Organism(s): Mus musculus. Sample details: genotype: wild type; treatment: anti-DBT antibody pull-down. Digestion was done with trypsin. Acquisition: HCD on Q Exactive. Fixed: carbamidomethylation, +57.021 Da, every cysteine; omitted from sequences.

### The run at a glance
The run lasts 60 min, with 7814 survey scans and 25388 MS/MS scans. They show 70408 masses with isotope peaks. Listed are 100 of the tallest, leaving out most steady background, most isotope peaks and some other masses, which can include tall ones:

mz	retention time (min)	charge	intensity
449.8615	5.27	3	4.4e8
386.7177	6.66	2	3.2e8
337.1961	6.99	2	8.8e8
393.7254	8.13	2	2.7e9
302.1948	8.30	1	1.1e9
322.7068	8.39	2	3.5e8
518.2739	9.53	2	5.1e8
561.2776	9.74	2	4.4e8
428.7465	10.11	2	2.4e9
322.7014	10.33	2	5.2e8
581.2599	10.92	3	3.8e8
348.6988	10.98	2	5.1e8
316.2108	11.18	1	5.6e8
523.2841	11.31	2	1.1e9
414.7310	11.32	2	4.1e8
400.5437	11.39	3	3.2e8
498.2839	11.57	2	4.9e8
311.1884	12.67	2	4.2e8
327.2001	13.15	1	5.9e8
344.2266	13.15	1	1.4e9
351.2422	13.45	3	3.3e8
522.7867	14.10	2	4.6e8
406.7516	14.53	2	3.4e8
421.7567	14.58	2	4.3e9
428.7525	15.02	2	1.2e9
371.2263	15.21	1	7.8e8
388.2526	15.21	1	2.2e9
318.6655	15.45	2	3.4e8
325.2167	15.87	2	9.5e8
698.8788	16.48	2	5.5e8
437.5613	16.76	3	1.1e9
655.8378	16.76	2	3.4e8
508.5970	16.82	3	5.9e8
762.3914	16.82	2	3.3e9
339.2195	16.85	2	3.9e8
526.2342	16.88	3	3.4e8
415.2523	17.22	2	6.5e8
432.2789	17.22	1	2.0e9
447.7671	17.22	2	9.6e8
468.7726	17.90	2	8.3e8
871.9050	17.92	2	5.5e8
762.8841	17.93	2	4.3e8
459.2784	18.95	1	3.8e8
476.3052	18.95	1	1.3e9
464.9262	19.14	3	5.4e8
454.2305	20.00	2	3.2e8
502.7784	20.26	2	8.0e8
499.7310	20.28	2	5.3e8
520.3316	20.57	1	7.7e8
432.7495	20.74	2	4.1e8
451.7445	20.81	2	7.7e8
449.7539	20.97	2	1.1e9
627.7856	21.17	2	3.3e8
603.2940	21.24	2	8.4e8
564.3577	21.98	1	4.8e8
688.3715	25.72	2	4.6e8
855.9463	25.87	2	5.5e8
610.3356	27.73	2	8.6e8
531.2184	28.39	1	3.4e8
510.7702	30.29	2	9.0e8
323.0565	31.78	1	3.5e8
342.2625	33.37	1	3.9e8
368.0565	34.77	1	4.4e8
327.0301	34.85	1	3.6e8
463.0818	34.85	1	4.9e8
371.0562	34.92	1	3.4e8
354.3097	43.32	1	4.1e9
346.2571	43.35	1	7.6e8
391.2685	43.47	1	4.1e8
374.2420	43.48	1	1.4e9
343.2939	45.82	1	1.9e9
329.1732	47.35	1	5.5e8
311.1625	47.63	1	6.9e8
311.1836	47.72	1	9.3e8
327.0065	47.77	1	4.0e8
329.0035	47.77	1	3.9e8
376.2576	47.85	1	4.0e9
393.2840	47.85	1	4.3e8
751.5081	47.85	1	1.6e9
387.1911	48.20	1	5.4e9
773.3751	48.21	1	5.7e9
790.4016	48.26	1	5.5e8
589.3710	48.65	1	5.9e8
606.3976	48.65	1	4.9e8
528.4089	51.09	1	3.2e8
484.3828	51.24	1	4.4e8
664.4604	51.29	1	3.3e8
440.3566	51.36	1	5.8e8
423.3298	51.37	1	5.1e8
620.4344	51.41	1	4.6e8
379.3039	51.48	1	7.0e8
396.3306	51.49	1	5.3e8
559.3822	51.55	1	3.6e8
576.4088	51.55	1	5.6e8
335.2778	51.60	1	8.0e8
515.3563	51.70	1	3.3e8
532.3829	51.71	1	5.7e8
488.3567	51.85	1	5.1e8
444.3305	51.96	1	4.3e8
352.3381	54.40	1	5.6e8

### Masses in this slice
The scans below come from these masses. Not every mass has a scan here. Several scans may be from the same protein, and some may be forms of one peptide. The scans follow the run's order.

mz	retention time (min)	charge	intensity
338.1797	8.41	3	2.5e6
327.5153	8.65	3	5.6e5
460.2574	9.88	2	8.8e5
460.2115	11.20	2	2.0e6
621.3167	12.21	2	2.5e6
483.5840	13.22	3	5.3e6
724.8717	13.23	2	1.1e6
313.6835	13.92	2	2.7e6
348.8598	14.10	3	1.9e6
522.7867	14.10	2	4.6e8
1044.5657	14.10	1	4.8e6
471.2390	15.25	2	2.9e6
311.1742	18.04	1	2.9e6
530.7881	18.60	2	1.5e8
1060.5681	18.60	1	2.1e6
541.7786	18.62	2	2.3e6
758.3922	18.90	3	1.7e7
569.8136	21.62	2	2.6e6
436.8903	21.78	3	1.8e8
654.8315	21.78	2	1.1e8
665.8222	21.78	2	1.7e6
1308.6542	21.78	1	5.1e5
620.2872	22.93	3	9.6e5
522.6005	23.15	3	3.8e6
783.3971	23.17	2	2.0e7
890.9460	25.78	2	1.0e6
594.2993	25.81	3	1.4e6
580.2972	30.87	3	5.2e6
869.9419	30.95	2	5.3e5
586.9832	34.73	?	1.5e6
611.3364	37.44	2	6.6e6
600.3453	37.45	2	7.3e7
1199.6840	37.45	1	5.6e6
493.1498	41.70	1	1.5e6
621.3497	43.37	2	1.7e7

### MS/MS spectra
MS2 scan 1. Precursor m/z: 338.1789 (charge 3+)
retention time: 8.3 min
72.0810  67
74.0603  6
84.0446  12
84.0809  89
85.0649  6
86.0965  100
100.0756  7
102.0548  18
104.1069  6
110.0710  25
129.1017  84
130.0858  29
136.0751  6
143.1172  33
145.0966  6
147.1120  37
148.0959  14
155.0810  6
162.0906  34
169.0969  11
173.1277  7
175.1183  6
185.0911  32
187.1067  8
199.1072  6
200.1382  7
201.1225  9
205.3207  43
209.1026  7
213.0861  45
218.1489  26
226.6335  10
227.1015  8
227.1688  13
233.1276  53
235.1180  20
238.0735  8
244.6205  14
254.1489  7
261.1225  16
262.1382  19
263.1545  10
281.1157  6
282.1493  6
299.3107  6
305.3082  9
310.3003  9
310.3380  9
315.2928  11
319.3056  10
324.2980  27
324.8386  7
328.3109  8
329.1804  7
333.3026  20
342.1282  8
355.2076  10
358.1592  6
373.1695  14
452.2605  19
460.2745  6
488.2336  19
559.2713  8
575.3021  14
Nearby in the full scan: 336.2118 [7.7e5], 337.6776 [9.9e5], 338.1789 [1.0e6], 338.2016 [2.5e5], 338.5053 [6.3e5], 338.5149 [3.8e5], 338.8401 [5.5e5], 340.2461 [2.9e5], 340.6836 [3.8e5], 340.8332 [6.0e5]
Assignment: [+26.0157]-ADIKAPEDK - 0.80
Assignments: 74.0603 [y1^2+]; 84.0446 [immonium E-H2O]; 84.0809 [immonium K-NH3]; 86.0965 [immonium L/I]; 102.0548 [immonium E]; 129.1017 [y1-H2O]; 130.0858 [y1-NH3]; 147.1120 [y1]; 185.0911 [a2]; 213.0861 [b2]; 244.6205 [y4^2+]; 254.1489 [b5-H2O^2+]; 262.1382 [y2]; 263.1545 [b5^2+]; 342.1282 [PED internal]; 373.1695 [y3-H2O]; 488.2336 [y4]; 559.2713 [y5]

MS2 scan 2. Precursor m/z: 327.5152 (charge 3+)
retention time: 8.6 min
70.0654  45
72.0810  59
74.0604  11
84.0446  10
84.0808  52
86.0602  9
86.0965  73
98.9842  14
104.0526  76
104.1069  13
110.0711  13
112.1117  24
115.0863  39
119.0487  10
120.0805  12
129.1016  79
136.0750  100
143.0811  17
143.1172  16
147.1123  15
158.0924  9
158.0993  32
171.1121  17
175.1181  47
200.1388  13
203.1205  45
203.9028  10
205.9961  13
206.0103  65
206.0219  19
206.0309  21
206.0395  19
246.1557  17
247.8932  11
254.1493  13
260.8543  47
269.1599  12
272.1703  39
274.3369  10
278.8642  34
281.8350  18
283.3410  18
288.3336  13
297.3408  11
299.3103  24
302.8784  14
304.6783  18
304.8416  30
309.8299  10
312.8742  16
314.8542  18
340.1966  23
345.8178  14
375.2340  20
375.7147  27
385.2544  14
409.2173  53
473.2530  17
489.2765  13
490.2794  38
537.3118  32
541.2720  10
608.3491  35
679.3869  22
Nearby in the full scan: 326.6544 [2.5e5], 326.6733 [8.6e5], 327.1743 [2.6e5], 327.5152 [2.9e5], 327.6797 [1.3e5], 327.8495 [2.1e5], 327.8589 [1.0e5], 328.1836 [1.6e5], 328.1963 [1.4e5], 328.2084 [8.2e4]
Assignment: MVAAAKYAR - 0.99
Assignments: 72.0810 [immonium V]; 84.0808 [immonium K-NH3]; 104.0526 [immonium M]; 136.0750 [immonium Y]; 158.0924 [y1-NH3]; 175.1181 [y1]; 203.1205 [a2]; 246.1557 [y2]; 269.1599 [y4^2+]; 304.6783 [y5^2+]; 340.1966 [y6^2+]; 375.7147 [y7^2+]; 409.2173 [y3]; 537.3118 [y4]; 608.3491 [y5]; 679.3869 [y6]

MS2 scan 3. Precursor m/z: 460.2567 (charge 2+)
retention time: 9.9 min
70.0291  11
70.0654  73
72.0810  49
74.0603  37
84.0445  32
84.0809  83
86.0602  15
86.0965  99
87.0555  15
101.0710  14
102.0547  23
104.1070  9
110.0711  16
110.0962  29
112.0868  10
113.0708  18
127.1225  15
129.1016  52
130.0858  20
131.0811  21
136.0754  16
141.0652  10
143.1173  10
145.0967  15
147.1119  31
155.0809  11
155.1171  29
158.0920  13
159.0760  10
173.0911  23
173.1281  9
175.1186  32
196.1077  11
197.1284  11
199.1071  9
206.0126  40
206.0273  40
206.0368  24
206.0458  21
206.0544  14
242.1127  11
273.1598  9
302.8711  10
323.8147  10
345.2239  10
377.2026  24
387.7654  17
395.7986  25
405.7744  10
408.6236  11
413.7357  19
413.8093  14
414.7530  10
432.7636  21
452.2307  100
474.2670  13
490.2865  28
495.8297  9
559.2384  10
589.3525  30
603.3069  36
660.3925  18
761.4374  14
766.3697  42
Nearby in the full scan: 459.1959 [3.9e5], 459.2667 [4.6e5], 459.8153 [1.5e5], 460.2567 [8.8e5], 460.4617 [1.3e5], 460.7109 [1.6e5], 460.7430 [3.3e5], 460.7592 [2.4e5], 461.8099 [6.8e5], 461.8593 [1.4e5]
Assignment: GTTAVLTEK - 0.95
Assignments: 72.0810 [immonium V]; 74.0603 [immonium T]; 84.0445 [immonium E-H2O]; 84.0809 [immonium K-NH3]; 86.0965 [immonium L/I]; 102.0547 [immonium E]; 129.1016 [y1-H2O]; 130.0858 [y1-NH3]; 131.0811 [a2]; 141.0652 [b2-H2O]; 147.1119 [y1]; 159.0760 [b2]; 242.1127 [b3-H2O]; 377.2026 [y3]; 490.2865 [y4]; 589.3525 [y5]; 660.3925 [y6]; 761.4374 [y7]

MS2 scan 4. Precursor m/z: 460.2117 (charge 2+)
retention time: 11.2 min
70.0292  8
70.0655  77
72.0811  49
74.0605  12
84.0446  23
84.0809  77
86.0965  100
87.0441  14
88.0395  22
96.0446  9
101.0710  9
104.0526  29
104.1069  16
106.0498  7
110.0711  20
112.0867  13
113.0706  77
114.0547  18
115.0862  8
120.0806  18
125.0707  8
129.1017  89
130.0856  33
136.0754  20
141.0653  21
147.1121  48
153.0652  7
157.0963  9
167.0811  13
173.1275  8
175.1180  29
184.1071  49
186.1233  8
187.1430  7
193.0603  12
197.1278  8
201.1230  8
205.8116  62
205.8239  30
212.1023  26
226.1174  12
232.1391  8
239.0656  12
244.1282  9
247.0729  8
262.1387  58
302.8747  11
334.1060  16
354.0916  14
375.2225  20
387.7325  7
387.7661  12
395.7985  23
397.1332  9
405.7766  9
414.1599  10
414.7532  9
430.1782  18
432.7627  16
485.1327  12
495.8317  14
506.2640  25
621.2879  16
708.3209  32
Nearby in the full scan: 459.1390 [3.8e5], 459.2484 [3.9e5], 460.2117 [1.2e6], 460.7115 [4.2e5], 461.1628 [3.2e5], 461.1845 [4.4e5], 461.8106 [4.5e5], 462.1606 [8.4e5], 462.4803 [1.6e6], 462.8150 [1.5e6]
Assignment: [+26.0157]-NASDMIDK - 0.90
Assignments: 84.0809 [immonium K-NH3]; 86.0965 [immonium L/I]; 88.0395 [immonium D]; 104.0526 [immonium M]; 113.0706 [a1]; 129.1017 [y1-H2O]; 130.0856 [y1-NH3]; 141.0653 [b1]; 147.1121 [y1]; 184.1071 [a2]; 212.1023 [b2]; 244.1282 [y2-H2O]; 262.1387 [y2]; 334.1060 [SDM internal]; 375.2225 [y3]; 397.1332 [b4-NH3]; 414.1599 [b4]; 506.2640 [y4]; 621.2879 [y5]; 708.3209 [y6]

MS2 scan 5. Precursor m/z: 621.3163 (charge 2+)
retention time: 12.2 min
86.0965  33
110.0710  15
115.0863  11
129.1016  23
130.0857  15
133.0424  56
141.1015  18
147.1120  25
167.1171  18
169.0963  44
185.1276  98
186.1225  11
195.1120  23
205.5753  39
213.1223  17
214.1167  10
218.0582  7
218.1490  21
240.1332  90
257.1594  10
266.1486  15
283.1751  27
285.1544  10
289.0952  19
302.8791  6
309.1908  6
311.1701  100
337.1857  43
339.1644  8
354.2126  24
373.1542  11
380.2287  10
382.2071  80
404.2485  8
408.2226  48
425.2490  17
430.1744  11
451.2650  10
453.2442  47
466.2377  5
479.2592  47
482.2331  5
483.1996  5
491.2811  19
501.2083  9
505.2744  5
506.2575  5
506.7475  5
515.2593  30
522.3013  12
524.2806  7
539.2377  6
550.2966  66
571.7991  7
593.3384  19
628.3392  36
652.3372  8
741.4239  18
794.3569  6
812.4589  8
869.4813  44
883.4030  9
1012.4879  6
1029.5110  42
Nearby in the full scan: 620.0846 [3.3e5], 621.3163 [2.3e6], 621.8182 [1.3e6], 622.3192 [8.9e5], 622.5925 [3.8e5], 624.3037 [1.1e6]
Assignment: [+42.0106]-GLCGAIHSSVAK - 0.70
Assignments: 86.0965 [immonium L/I]; 110.0710 [immonium H]; 129.1016 [y1-H2O]; 130.0857 [y1-NH3]; 133.0424 [immonium C(cam)]; 147.1120 [y1]; 185.1276 [a2]; 195.1120 [b2-H2O]; 213.1223 [b2]; 218.1490 [y2]; 289.0952 [CGA internal]; 373.1542 [b3]; 404.2485 [y4]; 430.1744 [b4]; 483.1996 [b5-H2O]; 491.2811 [y5]; 501.2083 [b5]; 506.2575 [y10-H2O^2+]; 506.7475 [y10-NH3^2+]; 515.2593 [y10^2+]; 571.7991 [y11^2+]; 628.3392 [y6]; 741.4239 [y7]; 812.4589 [y8]; 869.4813 [y9]; 1012.4879 [y10-NH3]; 1029.5110 [y10]

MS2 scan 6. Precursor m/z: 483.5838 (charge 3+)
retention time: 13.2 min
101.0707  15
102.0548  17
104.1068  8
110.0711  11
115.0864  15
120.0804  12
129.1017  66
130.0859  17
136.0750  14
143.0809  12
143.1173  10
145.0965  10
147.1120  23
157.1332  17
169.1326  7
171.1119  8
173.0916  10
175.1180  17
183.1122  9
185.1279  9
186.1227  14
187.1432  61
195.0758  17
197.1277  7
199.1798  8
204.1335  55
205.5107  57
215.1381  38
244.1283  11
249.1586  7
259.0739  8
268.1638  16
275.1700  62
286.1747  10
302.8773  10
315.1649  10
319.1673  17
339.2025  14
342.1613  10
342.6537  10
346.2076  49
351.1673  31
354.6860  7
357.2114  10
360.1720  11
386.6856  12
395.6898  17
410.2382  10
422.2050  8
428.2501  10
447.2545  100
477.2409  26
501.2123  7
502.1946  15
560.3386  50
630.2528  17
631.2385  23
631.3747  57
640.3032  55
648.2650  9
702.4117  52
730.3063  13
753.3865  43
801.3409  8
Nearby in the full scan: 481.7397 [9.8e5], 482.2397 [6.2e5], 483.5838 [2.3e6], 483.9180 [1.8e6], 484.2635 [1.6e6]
Assignment: QM[+15.9949]KN[+0.9840]EVAALTAAGK - 0.85
Assignments: 101.0707 [a1]; 102.0548 [immonium E]; 115.0864 [AA-CO internal]; 129.1017 [y1-H2O]; 130.0859 [y1-NH3]; 143.0809 [AA internal]; 143.1173 [VA-CO internal]; 145.0965 [TA-CO internal]; 147.1120 [y1]; 157.1332 [AL-CO internal]; 171.1119 [VA internal]; 173.0916 [TA internal]; 185.1279 [AL internal]; 186.1227 [y2-H2O]; 187.1432 [LT-CO internal]; 197.1277 [LT-H2O internal]; 204.1335 [y2]; 215.1381 [LT internal]; 244.1283 [KN[+0.9840] internal]; 259.0739 [b2-NH3]; 268.1638 [ALT-H2O internal]; 275.1700 [y3]; 286.1747 [ALT internal]; 346.2076 [y4]; 357.2114 [AALT internal]; 447.2545 [y5]; 501.2123 [b4-H2O]; 502.1946 [b4-NH3]; 560.3386 [y6]; 630.2528 [b5-H2O]; 631.2385 [b5-NH3]; 631.3747 [y7]; 648.2650 [b5]; 702.4117 [y8]; 730.3063 [b6-NH3]; 801.3409 [b7-NH3]

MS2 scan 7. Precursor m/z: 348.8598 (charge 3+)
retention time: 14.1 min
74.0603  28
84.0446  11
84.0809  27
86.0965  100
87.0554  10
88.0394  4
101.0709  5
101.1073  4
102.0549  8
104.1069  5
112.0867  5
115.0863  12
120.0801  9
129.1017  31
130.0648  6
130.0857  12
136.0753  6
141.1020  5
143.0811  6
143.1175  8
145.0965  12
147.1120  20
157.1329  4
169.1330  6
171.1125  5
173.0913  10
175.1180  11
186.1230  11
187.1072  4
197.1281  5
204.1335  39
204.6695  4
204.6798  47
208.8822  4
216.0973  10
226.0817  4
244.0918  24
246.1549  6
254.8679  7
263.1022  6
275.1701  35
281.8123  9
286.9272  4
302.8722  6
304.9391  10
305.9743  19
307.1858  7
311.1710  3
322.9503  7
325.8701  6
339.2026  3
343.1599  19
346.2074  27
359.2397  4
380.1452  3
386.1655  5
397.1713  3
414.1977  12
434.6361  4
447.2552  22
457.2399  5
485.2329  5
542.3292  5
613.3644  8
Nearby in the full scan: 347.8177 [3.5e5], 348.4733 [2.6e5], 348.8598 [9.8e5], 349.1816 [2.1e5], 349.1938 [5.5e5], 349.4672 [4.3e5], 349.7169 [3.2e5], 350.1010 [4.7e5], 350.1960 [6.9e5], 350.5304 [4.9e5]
Compared with scan 6, the neutral mass is about 404.17 Da lighter. Recurring here: scan 6's y1, y2, y3, y4 and y5. Moved by the same mass: that scan's b5 to 244.0918 (b2 here).
Assignment: NEVAALTAAGK - 0.99
Assignments: 74.0603 [y1^2+]; 84.0446 [immonium E-H2O]; 84.0809 [immonium K-NH3]; 86.0965 [immonium L/I]; 87.0554 [a1]; 101.1073 [immonium K]; 102.0549 [immonium E]; 115.0863 [AA-CO internal]; 129.1017 [y1-H2O]; 130.0857 [y1-NH3]; 143.0811 [AA internal]; 143.1175 [VA-CO internal]; 145.0965 [TA-CO internal]; 147.1120 [y1]; 171.1125 [VA internal]; 173.0913 [TA internal]; 186.1230 [y2-H2O]; 187.1072 [y2-NH3]; 204.1335 [y2]; 216.0973 [a2]; 226.0817 [b2-H2O]; 244.0918 [b2]; 275.1701 [y3]; 307.1858 [y7-H2O^2+]; 343.1599 [b3]; 346.2074 [y4]; 397.1713 [b4-NH3]; 414.1977 [b4]; 447.2552 [y5]; 457.2399 [a5]; 485.2329 [b5]; 542.3292 [y6-H2O]; 613.3644 [y7-H2O]

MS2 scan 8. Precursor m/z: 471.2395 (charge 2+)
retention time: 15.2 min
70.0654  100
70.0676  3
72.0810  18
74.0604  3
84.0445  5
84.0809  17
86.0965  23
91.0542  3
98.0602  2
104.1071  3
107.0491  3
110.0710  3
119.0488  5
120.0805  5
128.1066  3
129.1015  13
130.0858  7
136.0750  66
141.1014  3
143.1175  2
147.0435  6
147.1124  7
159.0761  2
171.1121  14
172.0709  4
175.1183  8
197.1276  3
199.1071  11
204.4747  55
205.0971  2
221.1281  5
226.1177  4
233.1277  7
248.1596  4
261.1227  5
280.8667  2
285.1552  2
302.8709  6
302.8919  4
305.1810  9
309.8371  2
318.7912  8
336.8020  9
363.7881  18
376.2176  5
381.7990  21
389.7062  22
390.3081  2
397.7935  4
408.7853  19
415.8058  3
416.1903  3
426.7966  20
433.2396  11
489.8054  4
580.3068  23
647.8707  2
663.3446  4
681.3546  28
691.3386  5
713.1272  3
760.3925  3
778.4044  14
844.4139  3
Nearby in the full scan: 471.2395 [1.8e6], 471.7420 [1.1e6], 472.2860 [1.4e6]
Assignment: M[+15.9949]LTFGAGTK - 0.99
Assignments: 74.0604 [immonium T]; 84.0809 [immonium K-NH3]; 86.0965 [immonium L/I]; 120.0805 [immonium F]; 129.1015 [y1-H2O]; 130.0858 [y1-NH3]; 147.1124 [y1]; 197.1276 [b2-CH4SO]; 233.1277 [a2]; 248.1596 [y2]; 261.1227 [b2]; 305.1810 [y3]; 376.2176 [y4]; 433.2396 [y5]; 580.3068 [y6]; 663.3446 [y7-H2O]; 681.3546 [y7]

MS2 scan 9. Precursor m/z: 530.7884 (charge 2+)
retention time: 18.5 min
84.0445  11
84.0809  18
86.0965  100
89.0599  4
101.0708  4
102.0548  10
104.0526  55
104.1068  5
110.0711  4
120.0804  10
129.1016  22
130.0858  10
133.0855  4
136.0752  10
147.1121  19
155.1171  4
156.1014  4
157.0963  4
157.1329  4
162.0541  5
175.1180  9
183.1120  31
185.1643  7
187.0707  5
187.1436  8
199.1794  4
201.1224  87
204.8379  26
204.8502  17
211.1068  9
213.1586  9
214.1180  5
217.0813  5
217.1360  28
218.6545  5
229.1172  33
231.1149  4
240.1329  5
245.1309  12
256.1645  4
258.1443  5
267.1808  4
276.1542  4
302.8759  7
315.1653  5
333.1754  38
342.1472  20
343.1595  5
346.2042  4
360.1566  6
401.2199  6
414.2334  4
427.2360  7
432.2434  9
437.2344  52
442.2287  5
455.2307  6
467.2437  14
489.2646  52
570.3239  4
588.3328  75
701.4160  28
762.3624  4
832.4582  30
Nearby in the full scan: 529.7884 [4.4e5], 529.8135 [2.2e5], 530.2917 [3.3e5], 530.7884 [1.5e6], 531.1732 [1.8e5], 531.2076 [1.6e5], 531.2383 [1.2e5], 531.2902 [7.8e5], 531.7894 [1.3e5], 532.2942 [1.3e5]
Assignment: EVMIVGVGEK - 0.99
Assignments: 84.0445 [immonium E-H2O]; 84.0809 [immonium K-NH3]; 86.0965 [immonium L/I]; 102.0548 [a1]; 104.0526 [immonium M]; 129.1016 [y1-H2O]; 130.0858 [y1-NH3]; 147.1121 [y1]; 157.0963 [VG internal]; 185.1643 [IV-CO internal]; 187.0707 [GE internal]; 201.1224 [a2]; 211.1068 [b2-H2O]; 213.1586 [IV internal]; 214.1180 [GVG internal]; 217.1360 [MI-CO internal]; 229.1172 [b2]; 231.1149 [VM internal]; 245.1309 [MI internal]; 256.1645 [VGV internal]; 258.1443 [y2-H2O]; 276.1542 [y2]; 315.1653 [y3-H2O]; 333.1754 [y3]; 342.1472 [b3-H2O]; 343.1595 [GVGE internal]; 360.1566 [b3]; 401.2199 [MIVG internal]; 414.2334 [y4-H2O]; 432.2434 [y4]; 455.2307 [b4-H2O]; 489.2646 [y5]; 570.3239 [y6-H2O]; 588.3328 [y6]; 701.4160 [y7]; 832.4582 [y8]

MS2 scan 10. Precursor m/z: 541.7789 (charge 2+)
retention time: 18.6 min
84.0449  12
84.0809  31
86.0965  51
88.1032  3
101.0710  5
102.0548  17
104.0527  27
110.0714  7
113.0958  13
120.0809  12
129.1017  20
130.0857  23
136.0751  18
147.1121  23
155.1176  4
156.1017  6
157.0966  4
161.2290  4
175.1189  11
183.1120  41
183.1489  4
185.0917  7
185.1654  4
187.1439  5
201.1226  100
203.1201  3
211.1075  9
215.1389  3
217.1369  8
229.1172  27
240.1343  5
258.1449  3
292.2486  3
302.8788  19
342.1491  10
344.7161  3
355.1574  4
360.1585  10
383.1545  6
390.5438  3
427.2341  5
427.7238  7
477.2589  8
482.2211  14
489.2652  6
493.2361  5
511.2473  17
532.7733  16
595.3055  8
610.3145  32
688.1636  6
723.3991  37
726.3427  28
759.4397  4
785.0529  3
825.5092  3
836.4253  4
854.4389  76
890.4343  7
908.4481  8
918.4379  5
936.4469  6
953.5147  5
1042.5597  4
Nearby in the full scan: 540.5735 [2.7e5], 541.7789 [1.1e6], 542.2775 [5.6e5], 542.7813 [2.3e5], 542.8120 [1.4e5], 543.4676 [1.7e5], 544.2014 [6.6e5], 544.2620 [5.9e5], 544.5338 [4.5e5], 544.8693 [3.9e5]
Compared with scan 9, this peptide measures about 21.98 Da heavier. Recurring here: that scan's b2, b3 and y1. Shifted by that mass: that scan's y3 to 355.1574, y5 to 511.2473, y6 to 610.3145, y7 to 723.3991, y8 to 854.4389.
Assignment: EVMIVGVGEK and a sodium ion in place of a proton (+21.982 Da), position not fixed by the fragments - 0.90
Assignments: 84.0449 [immonium E-H2O]; 84.0809 [immonium K-NH3]; 86.0965 [immonium L/I]; 102.0548 [a1]; 104.0527 [immonium M]; 129.1017 [y1-H2O]; 130.0857 [y1-NH3]; 147.1121 [y1]; 157.0966 [VG internal]; 201.1226 [a2]; 211.1075 [b2-H2O]; 229.1172 [b2]; 342.1491 [b3-H2O]; 355.1574 [y3]; 360.1585 [b3]; 427.7238 [y8^2+]; 477.2589 [y9^2+]; 493.2361 [y5-H2O]; 511.2473 [y5]; 532.7733 [prec-H2O^2+]; 610.3145 [y6]; 723.3991 [y7]; 836.4253 [y8-H2O]; 854.4389 [y8]; 908.4481 [a9]; 918.4379 [b9-H2O]; 936.4469 [b9]; 953.5147 [y9]

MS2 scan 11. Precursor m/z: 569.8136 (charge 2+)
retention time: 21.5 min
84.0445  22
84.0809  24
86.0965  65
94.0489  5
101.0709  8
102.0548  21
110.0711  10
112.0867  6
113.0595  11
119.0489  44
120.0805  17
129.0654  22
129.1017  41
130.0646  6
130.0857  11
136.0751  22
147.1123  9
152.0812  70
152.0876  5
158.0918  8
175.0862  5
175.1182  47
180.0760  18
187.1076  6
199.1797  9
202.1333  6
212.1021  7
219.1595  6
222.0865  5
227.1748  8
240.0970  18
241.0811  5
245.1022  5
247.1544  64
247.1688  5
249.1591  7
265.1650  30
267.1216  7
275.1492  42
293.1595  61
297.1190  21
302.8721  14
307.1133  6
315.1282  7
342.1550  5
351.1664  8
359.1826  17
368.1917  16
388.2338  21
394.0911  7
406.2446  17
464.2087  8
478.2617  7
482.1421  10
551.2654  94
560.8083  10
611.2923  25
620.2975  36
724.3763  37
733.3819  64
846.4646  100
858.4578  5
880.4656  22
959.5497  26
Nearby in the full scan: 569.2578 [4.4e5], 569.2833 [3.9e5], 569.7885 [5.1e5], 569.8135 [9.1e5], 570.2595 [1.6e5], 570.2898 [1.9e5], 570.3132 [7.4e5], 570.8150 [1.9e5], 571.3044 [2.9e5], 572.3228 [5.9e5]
Assignment: [+42.0106]-HLIIGVSSDR - 0.85
Assignments: 86.0965 [immonium L/I]; 110.0711 [immonium H]; 112.0867 [immonium R-NH3]; 152.0812 [a1]; 158.0918 [y1-NH3]; 175.1182 [y1]; 180.0760 [b1]; 187.1076 [VS internal]; 199.1797 [LI-CO internal]; 227.1748 [LI internal]; 265.1650 [a2]; 275.1492 [b2-H2O]; 293.1595 [b2]; 388.2338 [b3-H2O]; 406.2446 [b3]; 464.2087 [y4]; 560.8083 [prec-H2O^2+]; 620.2975 [y6]; 733.3819 [y7]; 846.4646 [y8]; 959.5497 [y9]

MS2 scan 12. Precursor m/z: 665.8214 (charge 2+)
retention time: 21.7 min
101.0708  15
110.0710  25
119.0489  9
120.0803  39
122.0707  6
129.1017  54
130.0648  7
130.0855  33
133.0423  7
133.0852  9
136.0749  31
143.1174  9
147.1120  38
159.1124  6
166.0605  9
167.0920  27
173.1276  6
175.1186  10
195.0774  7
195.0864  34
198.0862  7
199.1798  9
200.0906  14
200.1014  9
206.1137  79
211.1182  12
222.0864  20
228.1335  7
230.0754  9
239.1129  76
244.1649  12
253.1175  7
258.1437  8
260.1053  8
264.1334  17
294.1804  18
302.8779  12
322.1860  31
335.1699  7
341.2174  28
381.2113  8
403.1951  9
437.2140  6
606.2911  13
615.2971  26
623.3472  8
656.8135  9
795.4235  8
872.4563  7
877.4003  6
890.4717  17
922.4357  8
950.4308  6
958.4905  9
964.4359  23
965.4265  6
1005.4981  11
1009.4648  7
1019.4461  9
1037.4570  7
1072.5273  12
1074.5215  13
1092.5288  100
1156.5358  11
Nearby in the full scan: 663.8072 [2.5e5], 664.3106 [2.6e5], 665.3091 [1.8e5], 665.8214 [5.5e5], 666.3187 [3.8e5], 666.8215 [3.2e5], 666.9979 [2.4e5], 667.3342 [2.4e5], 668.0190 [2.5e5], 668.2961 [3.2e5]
Assignment: THSDQFLVSFK with a sodium ion in place of a proton (+21.982 Da); the site is not settled - 0.90
Assignments: 101.0708 [immonium Q]; 110.0710 [immonium H]; 120.0803 [immonium F]; 129.1017 [y1-H2O]; 130.0855 [y1-NH3]; 147.1120 [y1]; 211.1182 [a2]; 239.1129 [b2]; 294.1804 [y2]; 381.2113 [y3]; 606.2911 [y10-H2O^2+]; 615.2971 [y10^2+]; 656.8135 [prec-H2O^2+]; 922.4357 [a8]; 950.4308 [b8]; 1005.4981 [y8]; 1009.4648 [a9]; 1019.4461 [b9-H2O]; 1037.4570 [b9]; 1074.5215 [y9-H2O]; 1092.5288 [y9]

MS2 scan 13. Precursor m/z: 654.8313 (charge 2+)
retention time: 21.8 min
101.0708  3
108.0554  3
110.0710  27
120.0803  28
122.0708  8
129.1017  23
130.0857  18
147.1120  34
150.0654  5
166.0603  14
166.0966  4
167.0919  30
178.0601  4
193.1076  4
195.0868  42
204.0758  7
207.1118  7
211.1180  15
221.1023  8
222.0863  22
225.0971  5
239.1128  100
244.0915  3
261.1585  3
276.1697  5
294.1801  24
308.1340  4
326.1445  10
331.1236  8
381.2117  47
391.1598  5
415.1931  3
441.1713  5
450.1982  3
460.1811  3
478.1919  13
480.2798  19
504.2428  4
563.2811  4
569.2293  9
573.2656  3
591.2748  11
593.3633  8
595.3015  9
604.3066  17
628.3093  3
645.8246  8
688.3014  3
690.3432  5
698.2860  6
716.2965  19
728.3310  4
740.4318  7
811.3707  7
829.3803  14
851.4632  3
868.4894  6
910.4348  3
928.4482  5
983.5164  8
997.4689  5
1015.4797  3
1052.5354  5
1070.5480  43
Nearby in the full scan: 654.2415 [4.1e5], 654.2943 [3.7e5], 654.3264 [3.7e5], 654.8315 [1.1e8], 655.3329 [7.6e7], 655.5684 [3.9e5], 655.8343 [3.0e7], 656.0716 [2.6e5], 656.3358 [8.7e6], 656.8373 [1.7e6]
Compared with scan 12, this peptide measures about 21.98 Da lighter. Recurring here: scan 12's b2, y1, y2 and y3. Shifted by that mass, divided by the ion's charge: scan 12's b8 to 928.4482, b9 to 1015.4797, y8 to 983.5164, y9 to 1070.5480, y10^2+ to 604.3066.
Assignment: THSDQFLVSFK - 0.99
Assignments: 101.0708 [immonium Q]; 110.0710 [immonium H]; 120.0803 [immonium F]; 129.1017 [y1-H2O]; 130.0857 [y1-NH3]; 147.1120 [y1]; 211.1180 [a2]; 221.1023 [b2-H2O]; 225.0971 [HS internal]; 239.1128 [b2]; 244.0915 [DQ internal]; 261.1585 [FL internal]; 276.1697 [y2-H2O]; 294.1801 [y2]; 308.1340 [b3-H2O]; 326.1445 [b3]; 331.1236 [SDQ internal]; 381.2117 [y3]; 391.1598 [DQF internal]; 415.1931 [b7^2+]; 441.1713 [b4]; 478.1919 [SDQF internal]; 480.2798 [y4]; 504.2428 [DQFL internal]; 569.2293 [b5]; 573.2656 [b10-NH3^2+]; 593.3633 [y5]; 595.3015 [y10-H2O^2+]; 604.3066 [y10^2+]; 645.8246 [prec-H2O^2+]; 688.3014 [a6]; 698.2860 [b6-H2O]; 716.2965 [b6]; 740.4318 [y6]; 811.3707 [b7-H2O]; 829.3803 [b7]; 851.4632 [y7-NH3]; 868.4894 [y7]; 910.4348 [b8-H2O]; 928.4482 [b8]; 983.5164 [y8]; 997.4689 [b9-H2O]; 1015.4797 [b9]; 1052.5354 [y9-H2O]; 1070.5480 [y9]

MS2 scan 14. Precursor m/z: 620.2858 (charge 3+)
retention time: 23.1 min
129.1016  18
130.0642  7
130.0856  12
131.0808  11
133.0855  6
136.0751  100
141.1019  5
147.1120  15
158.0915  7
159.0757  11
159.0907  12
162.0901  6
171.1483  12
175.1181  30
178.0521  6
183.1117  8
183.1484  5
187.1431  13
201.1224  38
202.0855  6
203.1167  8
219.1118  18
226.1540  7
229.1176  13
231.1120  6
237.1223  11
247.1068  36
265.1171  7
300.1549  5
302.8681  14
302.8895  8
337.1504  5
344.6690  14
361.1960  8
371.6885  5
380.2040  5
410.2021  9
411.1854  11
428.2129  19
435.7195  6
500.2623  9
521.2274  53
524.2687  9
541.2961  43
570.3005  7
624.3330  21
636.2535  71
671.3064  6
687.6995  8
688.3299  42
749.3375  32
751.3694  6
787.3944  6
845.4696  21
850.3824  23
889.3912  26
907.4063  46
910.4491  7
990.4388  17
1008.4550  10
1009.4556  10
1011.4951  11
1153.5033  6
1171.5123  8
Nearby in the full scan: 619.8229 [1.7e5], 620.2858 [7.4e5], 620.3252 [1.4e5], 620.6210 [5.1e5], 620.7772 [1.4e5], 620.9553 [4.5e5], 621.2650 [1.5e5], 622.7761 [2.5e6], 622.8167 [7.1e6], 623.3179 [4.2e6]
Assignment: [+26.0157]-KGTDIM[+15.9949]YTGTLDCWR - 0.80
Assignments: 131.0808 [GT-CO internal]; 136.0751 [immonium Y]; 158.0915 [y1-NH3]; 159.0757 [GT internal]; 159.0907 [immonium W]; 175.1181 [y1]; 201.1224 [DI-CO internal]; 229.1176 [DI internal]; 237.1223 [YT-CO internal]; 247.1068 [YT-H2O internal]; 265.1171 [YT internal]; 344.6690 [b6^2+]; 361.1960 [y2]; 410.2021 [b4-H2O]; 411.1854 [b4-NH3]; 428.2129 [b4]; 521.2274 [y3]; 524.2687 [b5-NH3]; 541.2961 [b5]; 624.3330 [b6-CH4SO]; 636.2535 [y4]; 671.3064 [b6-NH3]; 688.3299 [b6]; 749.3375 [y5]; 787.3944 [b7-CH4SO]; 850.3824 [y6]; 889.3912 [y7-H2O]; 907.4063 [y7]; 990.4388 [y8-H2O]; 1008.4550 [y8]; 1009.4556 [b9]; 1153.5033 [y9-H2O]; 1171.5123 [y9]

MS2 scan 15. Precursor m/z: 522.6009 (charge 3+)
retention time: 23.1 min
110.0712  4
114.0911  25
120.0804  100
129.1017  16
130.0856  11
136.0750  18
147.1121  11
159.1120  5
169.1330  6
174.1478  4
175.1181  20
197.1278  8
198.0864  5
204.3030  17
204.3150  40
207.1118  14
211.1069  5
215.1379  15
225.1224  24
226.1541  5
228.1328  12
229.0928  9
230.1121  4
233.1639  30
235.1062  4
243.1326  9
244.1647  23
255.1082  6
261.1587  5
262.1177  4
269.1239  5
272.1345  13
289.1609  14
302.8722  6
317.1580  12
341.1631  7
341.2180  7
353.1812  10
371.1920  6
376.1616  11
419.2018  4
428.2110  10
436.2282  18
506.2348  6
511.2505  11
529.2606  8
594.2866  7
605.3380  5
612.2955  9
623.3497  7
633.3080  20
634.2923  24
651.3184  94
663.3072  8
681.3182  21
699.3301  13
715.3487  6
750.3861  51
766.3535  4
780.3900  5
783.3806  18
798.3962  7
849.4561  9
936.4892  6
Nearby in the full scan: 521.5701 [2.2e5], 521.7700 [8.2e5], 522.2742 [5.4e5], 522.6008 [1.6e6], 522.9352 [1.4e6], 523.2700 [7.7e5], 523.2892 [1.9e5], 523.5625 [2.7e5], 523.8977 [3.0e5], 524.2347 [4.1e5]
Assignment: [+42.0106]-VTQGTTSVVQSFNR - 0.90
Assignments: 114.0911 [a1]; 120.0804 [immonium F]; 175.1181 [y1]; 207.1118 [SF-CO internal]; 215.1379 [a2]; 225.1224 [b2-H2O]; 228.1328 [VQ internal]; 230.1121 [TQ internal]; 235.1062 [SF internal]; 243.1326 [b2]; 262.1177 [FN internal]; 272.1345 [y2-NH3]; 289.1609 [y2]; 317.1580 [y5-H2O^2+]; 353.1812 [b3-H2O]; 371.1920 [b3]; 419.2018 [y3-NH3]; 428.2110 [b4]; 436.2282 [y3]; 506.2348 [y4-NH3]; 511.2505 [b5-H2O]; 529.2606 [b5]; 612.2955 [b6-H2O]; 633.3080 [y5-H2O]; 634.2923 [y5-NH3]; 651.3184 [y5]; 699.3301 [b7-H2O]; 750.3861 [y6]; 798.3962 [b8-H2O]; 849.4561 [y7]; 936.4892 [y8]

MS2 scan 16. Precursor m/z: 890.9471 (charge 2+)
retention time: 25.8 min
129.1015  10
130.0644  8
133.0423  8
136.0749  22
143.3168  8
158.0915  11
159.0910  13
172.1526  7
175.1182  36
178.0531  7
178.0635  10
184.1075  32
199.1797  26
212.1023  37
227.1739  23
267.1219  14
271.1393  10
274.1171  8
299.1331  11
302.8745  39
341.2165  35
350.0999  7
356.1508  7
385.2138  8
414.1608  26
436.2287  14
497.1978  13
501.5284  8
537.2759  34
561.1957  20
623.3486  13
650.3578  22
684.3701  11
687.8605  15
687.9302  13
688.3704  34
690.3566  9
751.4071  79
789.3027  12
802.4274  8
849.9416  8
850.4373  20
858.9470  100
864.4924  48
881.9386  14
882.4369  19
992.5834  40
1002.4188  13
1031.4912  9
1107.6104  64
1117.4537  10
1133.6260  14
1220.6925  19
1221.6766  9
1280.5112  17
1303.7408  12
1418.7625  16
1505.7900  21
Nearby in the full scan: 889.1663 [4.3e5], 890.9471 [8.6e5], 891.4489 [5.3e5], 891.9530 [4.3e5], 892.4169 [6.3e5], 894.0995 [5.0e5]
Assignment: [+26.0157]-NASDM[+15.9949]IDKLTLTFNR - 0.90
Assignments: 158.0915 [y1-NH3]; 175.1182 [y1]; 184.1075 [a2]; 212.1023 [b2]; 271.1393 [a3]; 299.1331 [b3]; 350.0999 [SDM[+15.9949] internal]; 414.1608 [b4]; 436.2287 [y3]; 497.1978 [b5-CH4SO]; 537.2759 [y4]; 561.1957 [b5]; 650.3578 [y5]; 684.3701 [y11^2+]; 751.4071 [y6]; 789.3027 [b7]; 858.9470 [prec-CH4SO^2+]; 864.4924 [y7]; 881.9386 [prec-H2O^2+]; 882.4369 [prec-NH3^2+]; 992.5834 [y8]; 1107.6104 [y9]; 1220.6925 [y10]; 1418.7625 [y12-CH4SO]; 1505.7900 [y13-CH4SO]

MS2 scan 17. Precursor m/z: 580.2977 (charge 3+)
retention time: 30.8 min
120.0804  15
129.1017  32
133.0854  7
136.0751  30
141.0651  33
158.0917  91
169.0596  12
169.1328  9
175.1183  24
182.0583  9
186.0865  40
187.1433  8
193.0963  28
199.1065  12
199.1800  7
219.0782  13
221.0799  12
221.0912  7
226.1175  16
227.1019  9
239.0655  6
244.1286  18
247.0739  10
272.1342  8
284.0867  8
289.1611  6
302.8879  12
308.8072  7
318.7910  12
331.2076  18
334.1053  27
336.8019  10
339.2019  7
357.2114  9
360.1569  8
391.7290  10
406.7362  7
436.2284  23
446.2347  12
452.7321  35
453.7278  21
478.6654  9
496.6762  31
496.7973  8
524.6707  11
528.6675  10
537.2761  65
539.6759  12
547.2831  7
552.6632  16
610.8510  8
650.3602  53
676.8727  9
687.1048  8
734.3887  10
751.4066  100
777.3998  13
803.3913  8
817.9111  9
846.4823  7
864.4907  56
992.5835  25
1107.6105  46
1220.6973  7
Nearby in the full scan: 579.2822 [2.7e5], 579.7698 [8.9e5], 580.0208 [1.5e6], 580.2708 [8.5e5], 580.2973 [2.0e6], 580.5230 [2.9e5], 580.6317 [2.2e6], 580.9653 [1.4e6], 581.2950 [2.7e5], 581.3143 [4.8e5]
Compared with scan 16, the neutral mass is about 42.01 Da lighter. Recurring here: that scan's y3, y4, y5, y6, y7, y8, y9 and y10.
Assignment: NASDMIDKLTLTFNR - 0.99
Assignments: 120.0804 [immonium F]; 158.0917 [a2]; 169.0596 [b2-NH3]; 175.1183 [y1]; 186.0865 [b2]; 219.0782 [DM-CO internal]; 244.1286 [DK internal]; 247.0739 [DM internal]; 272.1342 [y2-NH3]; 289.1611 [y2]; 334.1053 [SDM internal]; 357.2114 [IDK internal]; 360.1569 [DMI internal]; 436.2284 [y3]; 496.7973 [y8^2+]; 537.2761 [y4]; 610.8510 [y10^2+]; 650.3602 [y5]; 751.4066 [y6]; 777.3998 [y13^2+]; 846.4823 [y7-H2O]; 864.4907 [y7]; 992.5835 [y8]; 1107.6105 [y9]; 1220.6973 [y10]

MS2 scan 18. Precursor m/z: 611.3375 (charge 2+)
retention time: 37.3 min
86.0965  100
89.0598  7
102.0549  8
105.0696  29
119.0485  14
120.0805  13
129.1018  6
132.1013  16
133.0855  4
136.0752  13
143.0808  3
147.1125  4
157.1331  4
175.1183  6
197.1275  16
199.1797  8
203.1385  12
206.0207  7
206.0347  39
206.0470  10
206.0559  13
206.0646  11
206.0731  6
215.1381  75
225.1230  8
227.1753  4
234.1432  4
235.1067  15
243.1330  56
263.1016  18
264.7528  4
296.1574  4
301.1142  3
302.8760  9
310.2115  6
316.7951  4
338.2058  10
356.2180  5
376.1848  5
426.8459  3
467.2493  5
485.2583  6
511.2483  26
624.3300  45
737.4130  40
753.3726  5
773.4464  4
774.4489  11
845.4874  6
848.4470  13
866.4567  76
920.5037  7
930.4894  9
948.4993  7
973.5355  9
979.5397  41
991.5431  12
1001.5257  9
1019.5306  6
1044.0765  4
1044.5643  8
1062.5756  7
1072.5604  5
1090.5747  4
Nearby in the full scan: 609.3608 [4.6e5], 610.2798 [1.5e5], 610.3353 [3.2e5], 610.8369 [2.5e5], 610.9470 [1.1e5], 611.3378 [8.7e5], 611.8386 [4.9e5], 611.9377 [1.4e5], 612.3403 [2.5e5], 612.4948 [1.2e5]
Assignment: unidentified

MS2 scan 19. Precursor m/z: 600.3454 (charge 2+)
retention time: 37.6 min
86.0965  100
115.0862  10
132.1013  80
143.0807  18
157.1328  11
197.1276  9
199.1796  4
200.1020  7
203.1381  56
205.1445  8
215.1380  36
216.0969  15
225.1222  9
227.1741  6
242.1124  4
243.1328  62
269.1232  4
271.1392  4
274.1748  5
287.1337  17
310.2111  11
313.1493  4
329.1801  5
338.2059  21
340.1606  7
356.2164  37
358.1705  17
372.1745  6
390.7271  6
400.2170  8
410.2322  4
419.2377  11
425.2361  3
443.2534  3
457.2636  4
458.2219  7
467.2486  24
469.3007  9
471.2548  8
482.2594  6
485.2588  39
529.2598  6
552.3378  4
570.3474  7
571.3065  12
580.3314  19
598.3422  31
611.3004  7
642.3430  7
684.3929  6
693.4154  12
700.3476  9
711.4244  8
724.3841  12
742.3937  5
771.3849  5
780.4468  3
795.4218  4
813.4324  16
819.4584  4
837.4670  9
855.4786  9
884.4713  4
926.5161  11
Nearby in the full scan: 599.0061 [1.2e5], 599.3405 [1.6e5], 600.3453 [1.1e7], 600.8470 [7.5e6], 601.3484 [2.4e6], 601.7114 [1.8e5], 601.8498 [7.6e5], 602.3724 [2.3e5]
Assignment: ELIEIISGAAAL - 0.99
Assignments: 86.0965 [immonium L/I]; 115.0862 [AA-CO internal]; 132.1013 [y1]; 143.0807 [AA internal]; 199.1796 [LI-CO internal]; 200.1020 [GAA internal]; 203.1381 [y2]; 215.1380 [a2]; 216.0969 [SGA internal]; 225.1222 [b2-H2O]; 227.1741 [LI internal]; 243.1328 [b2]; 271.1392 [GAAA internal]; 274.1748 [y3]; 287.1337 [SGAA internal]; 329.1801 [ISGA internal]; 338.2059 [b3-H2O]; 356.2164 [b3]; 457.2636 [a4]; 467.2486 [b4-H2O]; 469.3007 [LIEI internal]; 471.2548 [y6-H2O]; 485.2588 [b4]; 570.3474 [a5]; 580.3314 [b5-H2O]; 598.3422 [b5]; 693.4154 [b6-H2O]; 711.4244 [b6]; 780.4468 [b7-H2O]; 837.4670 [b8-H2O]; 855.4786 [b8]; 926.5161 [b9]

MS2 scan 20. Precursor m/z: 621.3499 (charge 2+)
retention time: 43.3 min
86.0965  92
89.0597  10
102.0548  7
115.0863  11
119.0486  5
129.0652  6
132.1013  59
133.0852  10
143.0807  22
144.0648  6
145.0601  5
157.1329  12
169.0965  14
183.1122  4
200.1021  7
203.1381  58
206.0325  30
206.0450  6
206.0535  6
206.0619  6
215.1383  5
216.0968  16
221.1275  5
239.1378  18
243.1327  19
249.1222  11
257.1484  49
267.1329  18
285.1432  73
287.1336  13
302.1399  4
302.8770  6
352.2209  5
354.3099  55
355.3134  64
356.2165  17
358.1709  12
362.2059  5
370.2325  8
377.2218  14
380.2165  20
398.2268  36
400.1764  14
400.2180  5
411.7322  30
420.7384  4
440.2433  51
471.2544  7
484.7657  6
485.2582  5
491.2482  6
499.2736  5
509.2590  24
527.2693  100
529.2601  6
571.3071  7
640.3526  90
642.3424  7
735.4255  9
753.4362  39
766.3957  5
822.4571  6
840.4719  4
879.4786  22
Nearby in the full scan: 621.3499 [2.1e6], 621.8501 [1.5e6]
Against scan 19, this peptide measures about 42.01 Da heavier. Shared peaks include scan 19's y1 and y2. Moved by the same mass: that scan's b2 to 285.1432, b3 to 398.2268, b4 to 527.2693, b5 to 640.3526, b6 to 753.4362.
Assignment: [+42.0106]-ELIEIISGAAAL - 0.80
Assignments: 86.0965 [immonium L/I]; 102.0548 [immonium E]; 115.0863 [AA-CO internal]; 129.0652 [GA internal]; 132.1013 [y1]; 143.0807 [AA internal]; 144.0648 [a1]; 145.0601 [SG internal]; 200.1021 [GAA internal]; 203.1381 [y2]; 215.1383 [IE-CO internal]; 216.0968 [SGA internal]; 243.1327 [IE internal]; 257.1484 [a2]; 267.1329 [b2-H2O]; 285.1432 [b2]; 287.1336 [SGAA internal]; 356.2165 [LIE internal]; 370.2325 [a3]; 380.2165 [b3-H2O]; 398.2268 [b3]; 471.2544 [y6-H2O]; 499.2736 [a4]; 509.2590 [b4-H2O]; 527.2693 [b4]; 640.3526 [b5]; 735.4255 [b6-H2O]; 753.4362 [b6]; 822.4571 [b7-H2O]; 840.4719 [b7]; 879.4786 [b8-H2O]

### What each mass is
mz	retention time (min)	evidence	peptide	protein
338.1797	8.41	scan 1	[+26.0157]-ADIKAPEDK (uncertain)	Atp5f1c, if the peptide is right
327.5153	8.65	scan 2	MVAAAKYAR	Atp5f1c
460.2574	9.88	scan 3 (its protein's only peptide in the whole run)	GTTAVLTEK	Psmb7 (rests on one peptide)
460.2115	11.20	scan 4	[+26.0157]-NASDMIDK	Atp5f1c
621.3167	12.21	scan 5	[+42.0106]-GLCGAIHSSVAK (uncertain)	Atp5f1c, if the peptide is right
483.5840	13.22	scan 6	QM[+15.9949]KN[+0.9840]EVAALTAAGK	Atp5f1c
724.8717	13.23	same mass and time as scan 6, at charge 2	QM[+15.9949]KN[+0.9840]EVAALTAAGK	Atp5f1c
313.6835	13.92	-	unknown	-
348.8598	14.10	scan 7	NEVAALTAAGK	Atp5f1c
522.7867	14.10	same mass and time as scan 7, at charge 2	NEVAALTAAGK	Atp5f1c
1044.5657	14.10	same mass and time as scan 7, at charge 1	NEVAALTAAGK	Atp5f1c
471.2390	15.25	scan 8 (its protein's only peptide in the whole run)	M[+15.9949]LTFGAGTK	Ig kappa chain V-VI region NQ2-6.1 (P04945) (rests on one peptide)
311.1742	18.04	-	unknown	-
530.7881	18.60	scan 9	EVMIVGVGEK	Atp5f1c
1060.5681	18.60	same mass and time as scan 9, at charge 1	EVMIVGVGEK	Atp5f1c
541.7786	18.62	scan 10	EVMIVGVGEK plus a sodium ion in place of a proton (+21.982 Da), site not determined	Atp5f1c
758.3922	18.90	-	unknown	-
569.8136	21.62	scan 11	[+42.0106]-HLIIGVSSDR	Atp5f1c
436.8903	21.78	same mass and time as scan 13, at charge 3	THSDQFLVSFK	Atp5f1c
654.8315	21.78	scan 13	THSDQFLVSFK	Atp5f1c
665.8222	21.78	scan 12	THSDQFLVSFK with a sodium ion in place of a proton (+21.982 Da) (unlocalised)	Atp5f1c
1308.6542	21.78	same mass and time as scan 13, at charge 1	THSDQFLVSFK	Atp5f1c
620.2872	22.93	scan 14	[+26.0157]-KGTDIM[+15.9949]YTGTLDCWR (uncertain)	Slc25a5, if the peptide is right
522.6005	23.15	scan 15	[+42.0106]-VTQGTTSVVQSFNR	-
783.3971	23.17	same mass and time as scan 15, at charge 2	[+42.0106]-VTQGTTSVVQSFNR	-
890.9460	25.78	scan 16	[+26.0157]-NASDM[+15.9949]IDKLTLTFNR	Atp5f1c
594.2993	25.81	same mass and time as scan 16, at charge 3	[+26.0157]-NASDM[+15.9949]IDKLTLTFNR	Atp5f1c
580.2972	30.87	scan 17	NASDMIDKLTLTFNR	Atp5f1c
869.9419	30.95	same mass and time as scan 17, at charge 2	NASDMIDKLTLTFNR	Atp5f1c
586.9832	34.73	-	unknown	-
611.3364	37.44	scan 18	unknown	-
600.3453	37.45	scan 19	ELIEIISGAAAL	Atp5f1c
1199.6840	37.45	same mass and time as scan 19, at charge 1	ELIEIISGAAAL	Atp5f1c
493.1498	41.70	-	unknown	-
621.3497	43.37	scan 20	[+42.0106]-ELIEIISGAAAL (uncertain)	Atp5f1c, if the peptide is right

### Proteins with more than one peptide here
- Scans 2, 4, 6, 7, 9, 10, 11, 12, 13, 16, 17 and 19: 9 peptides of ATP synthase F(1) complex subunit gamma, mitochondrial (Atp5f1c, Q91VR2). These scans cover residues 50-58, 91-100, 113-136, 144-154, 263-277 and 286-297 of its 298 residues. Scans 1, 5 and 20 may belong here too.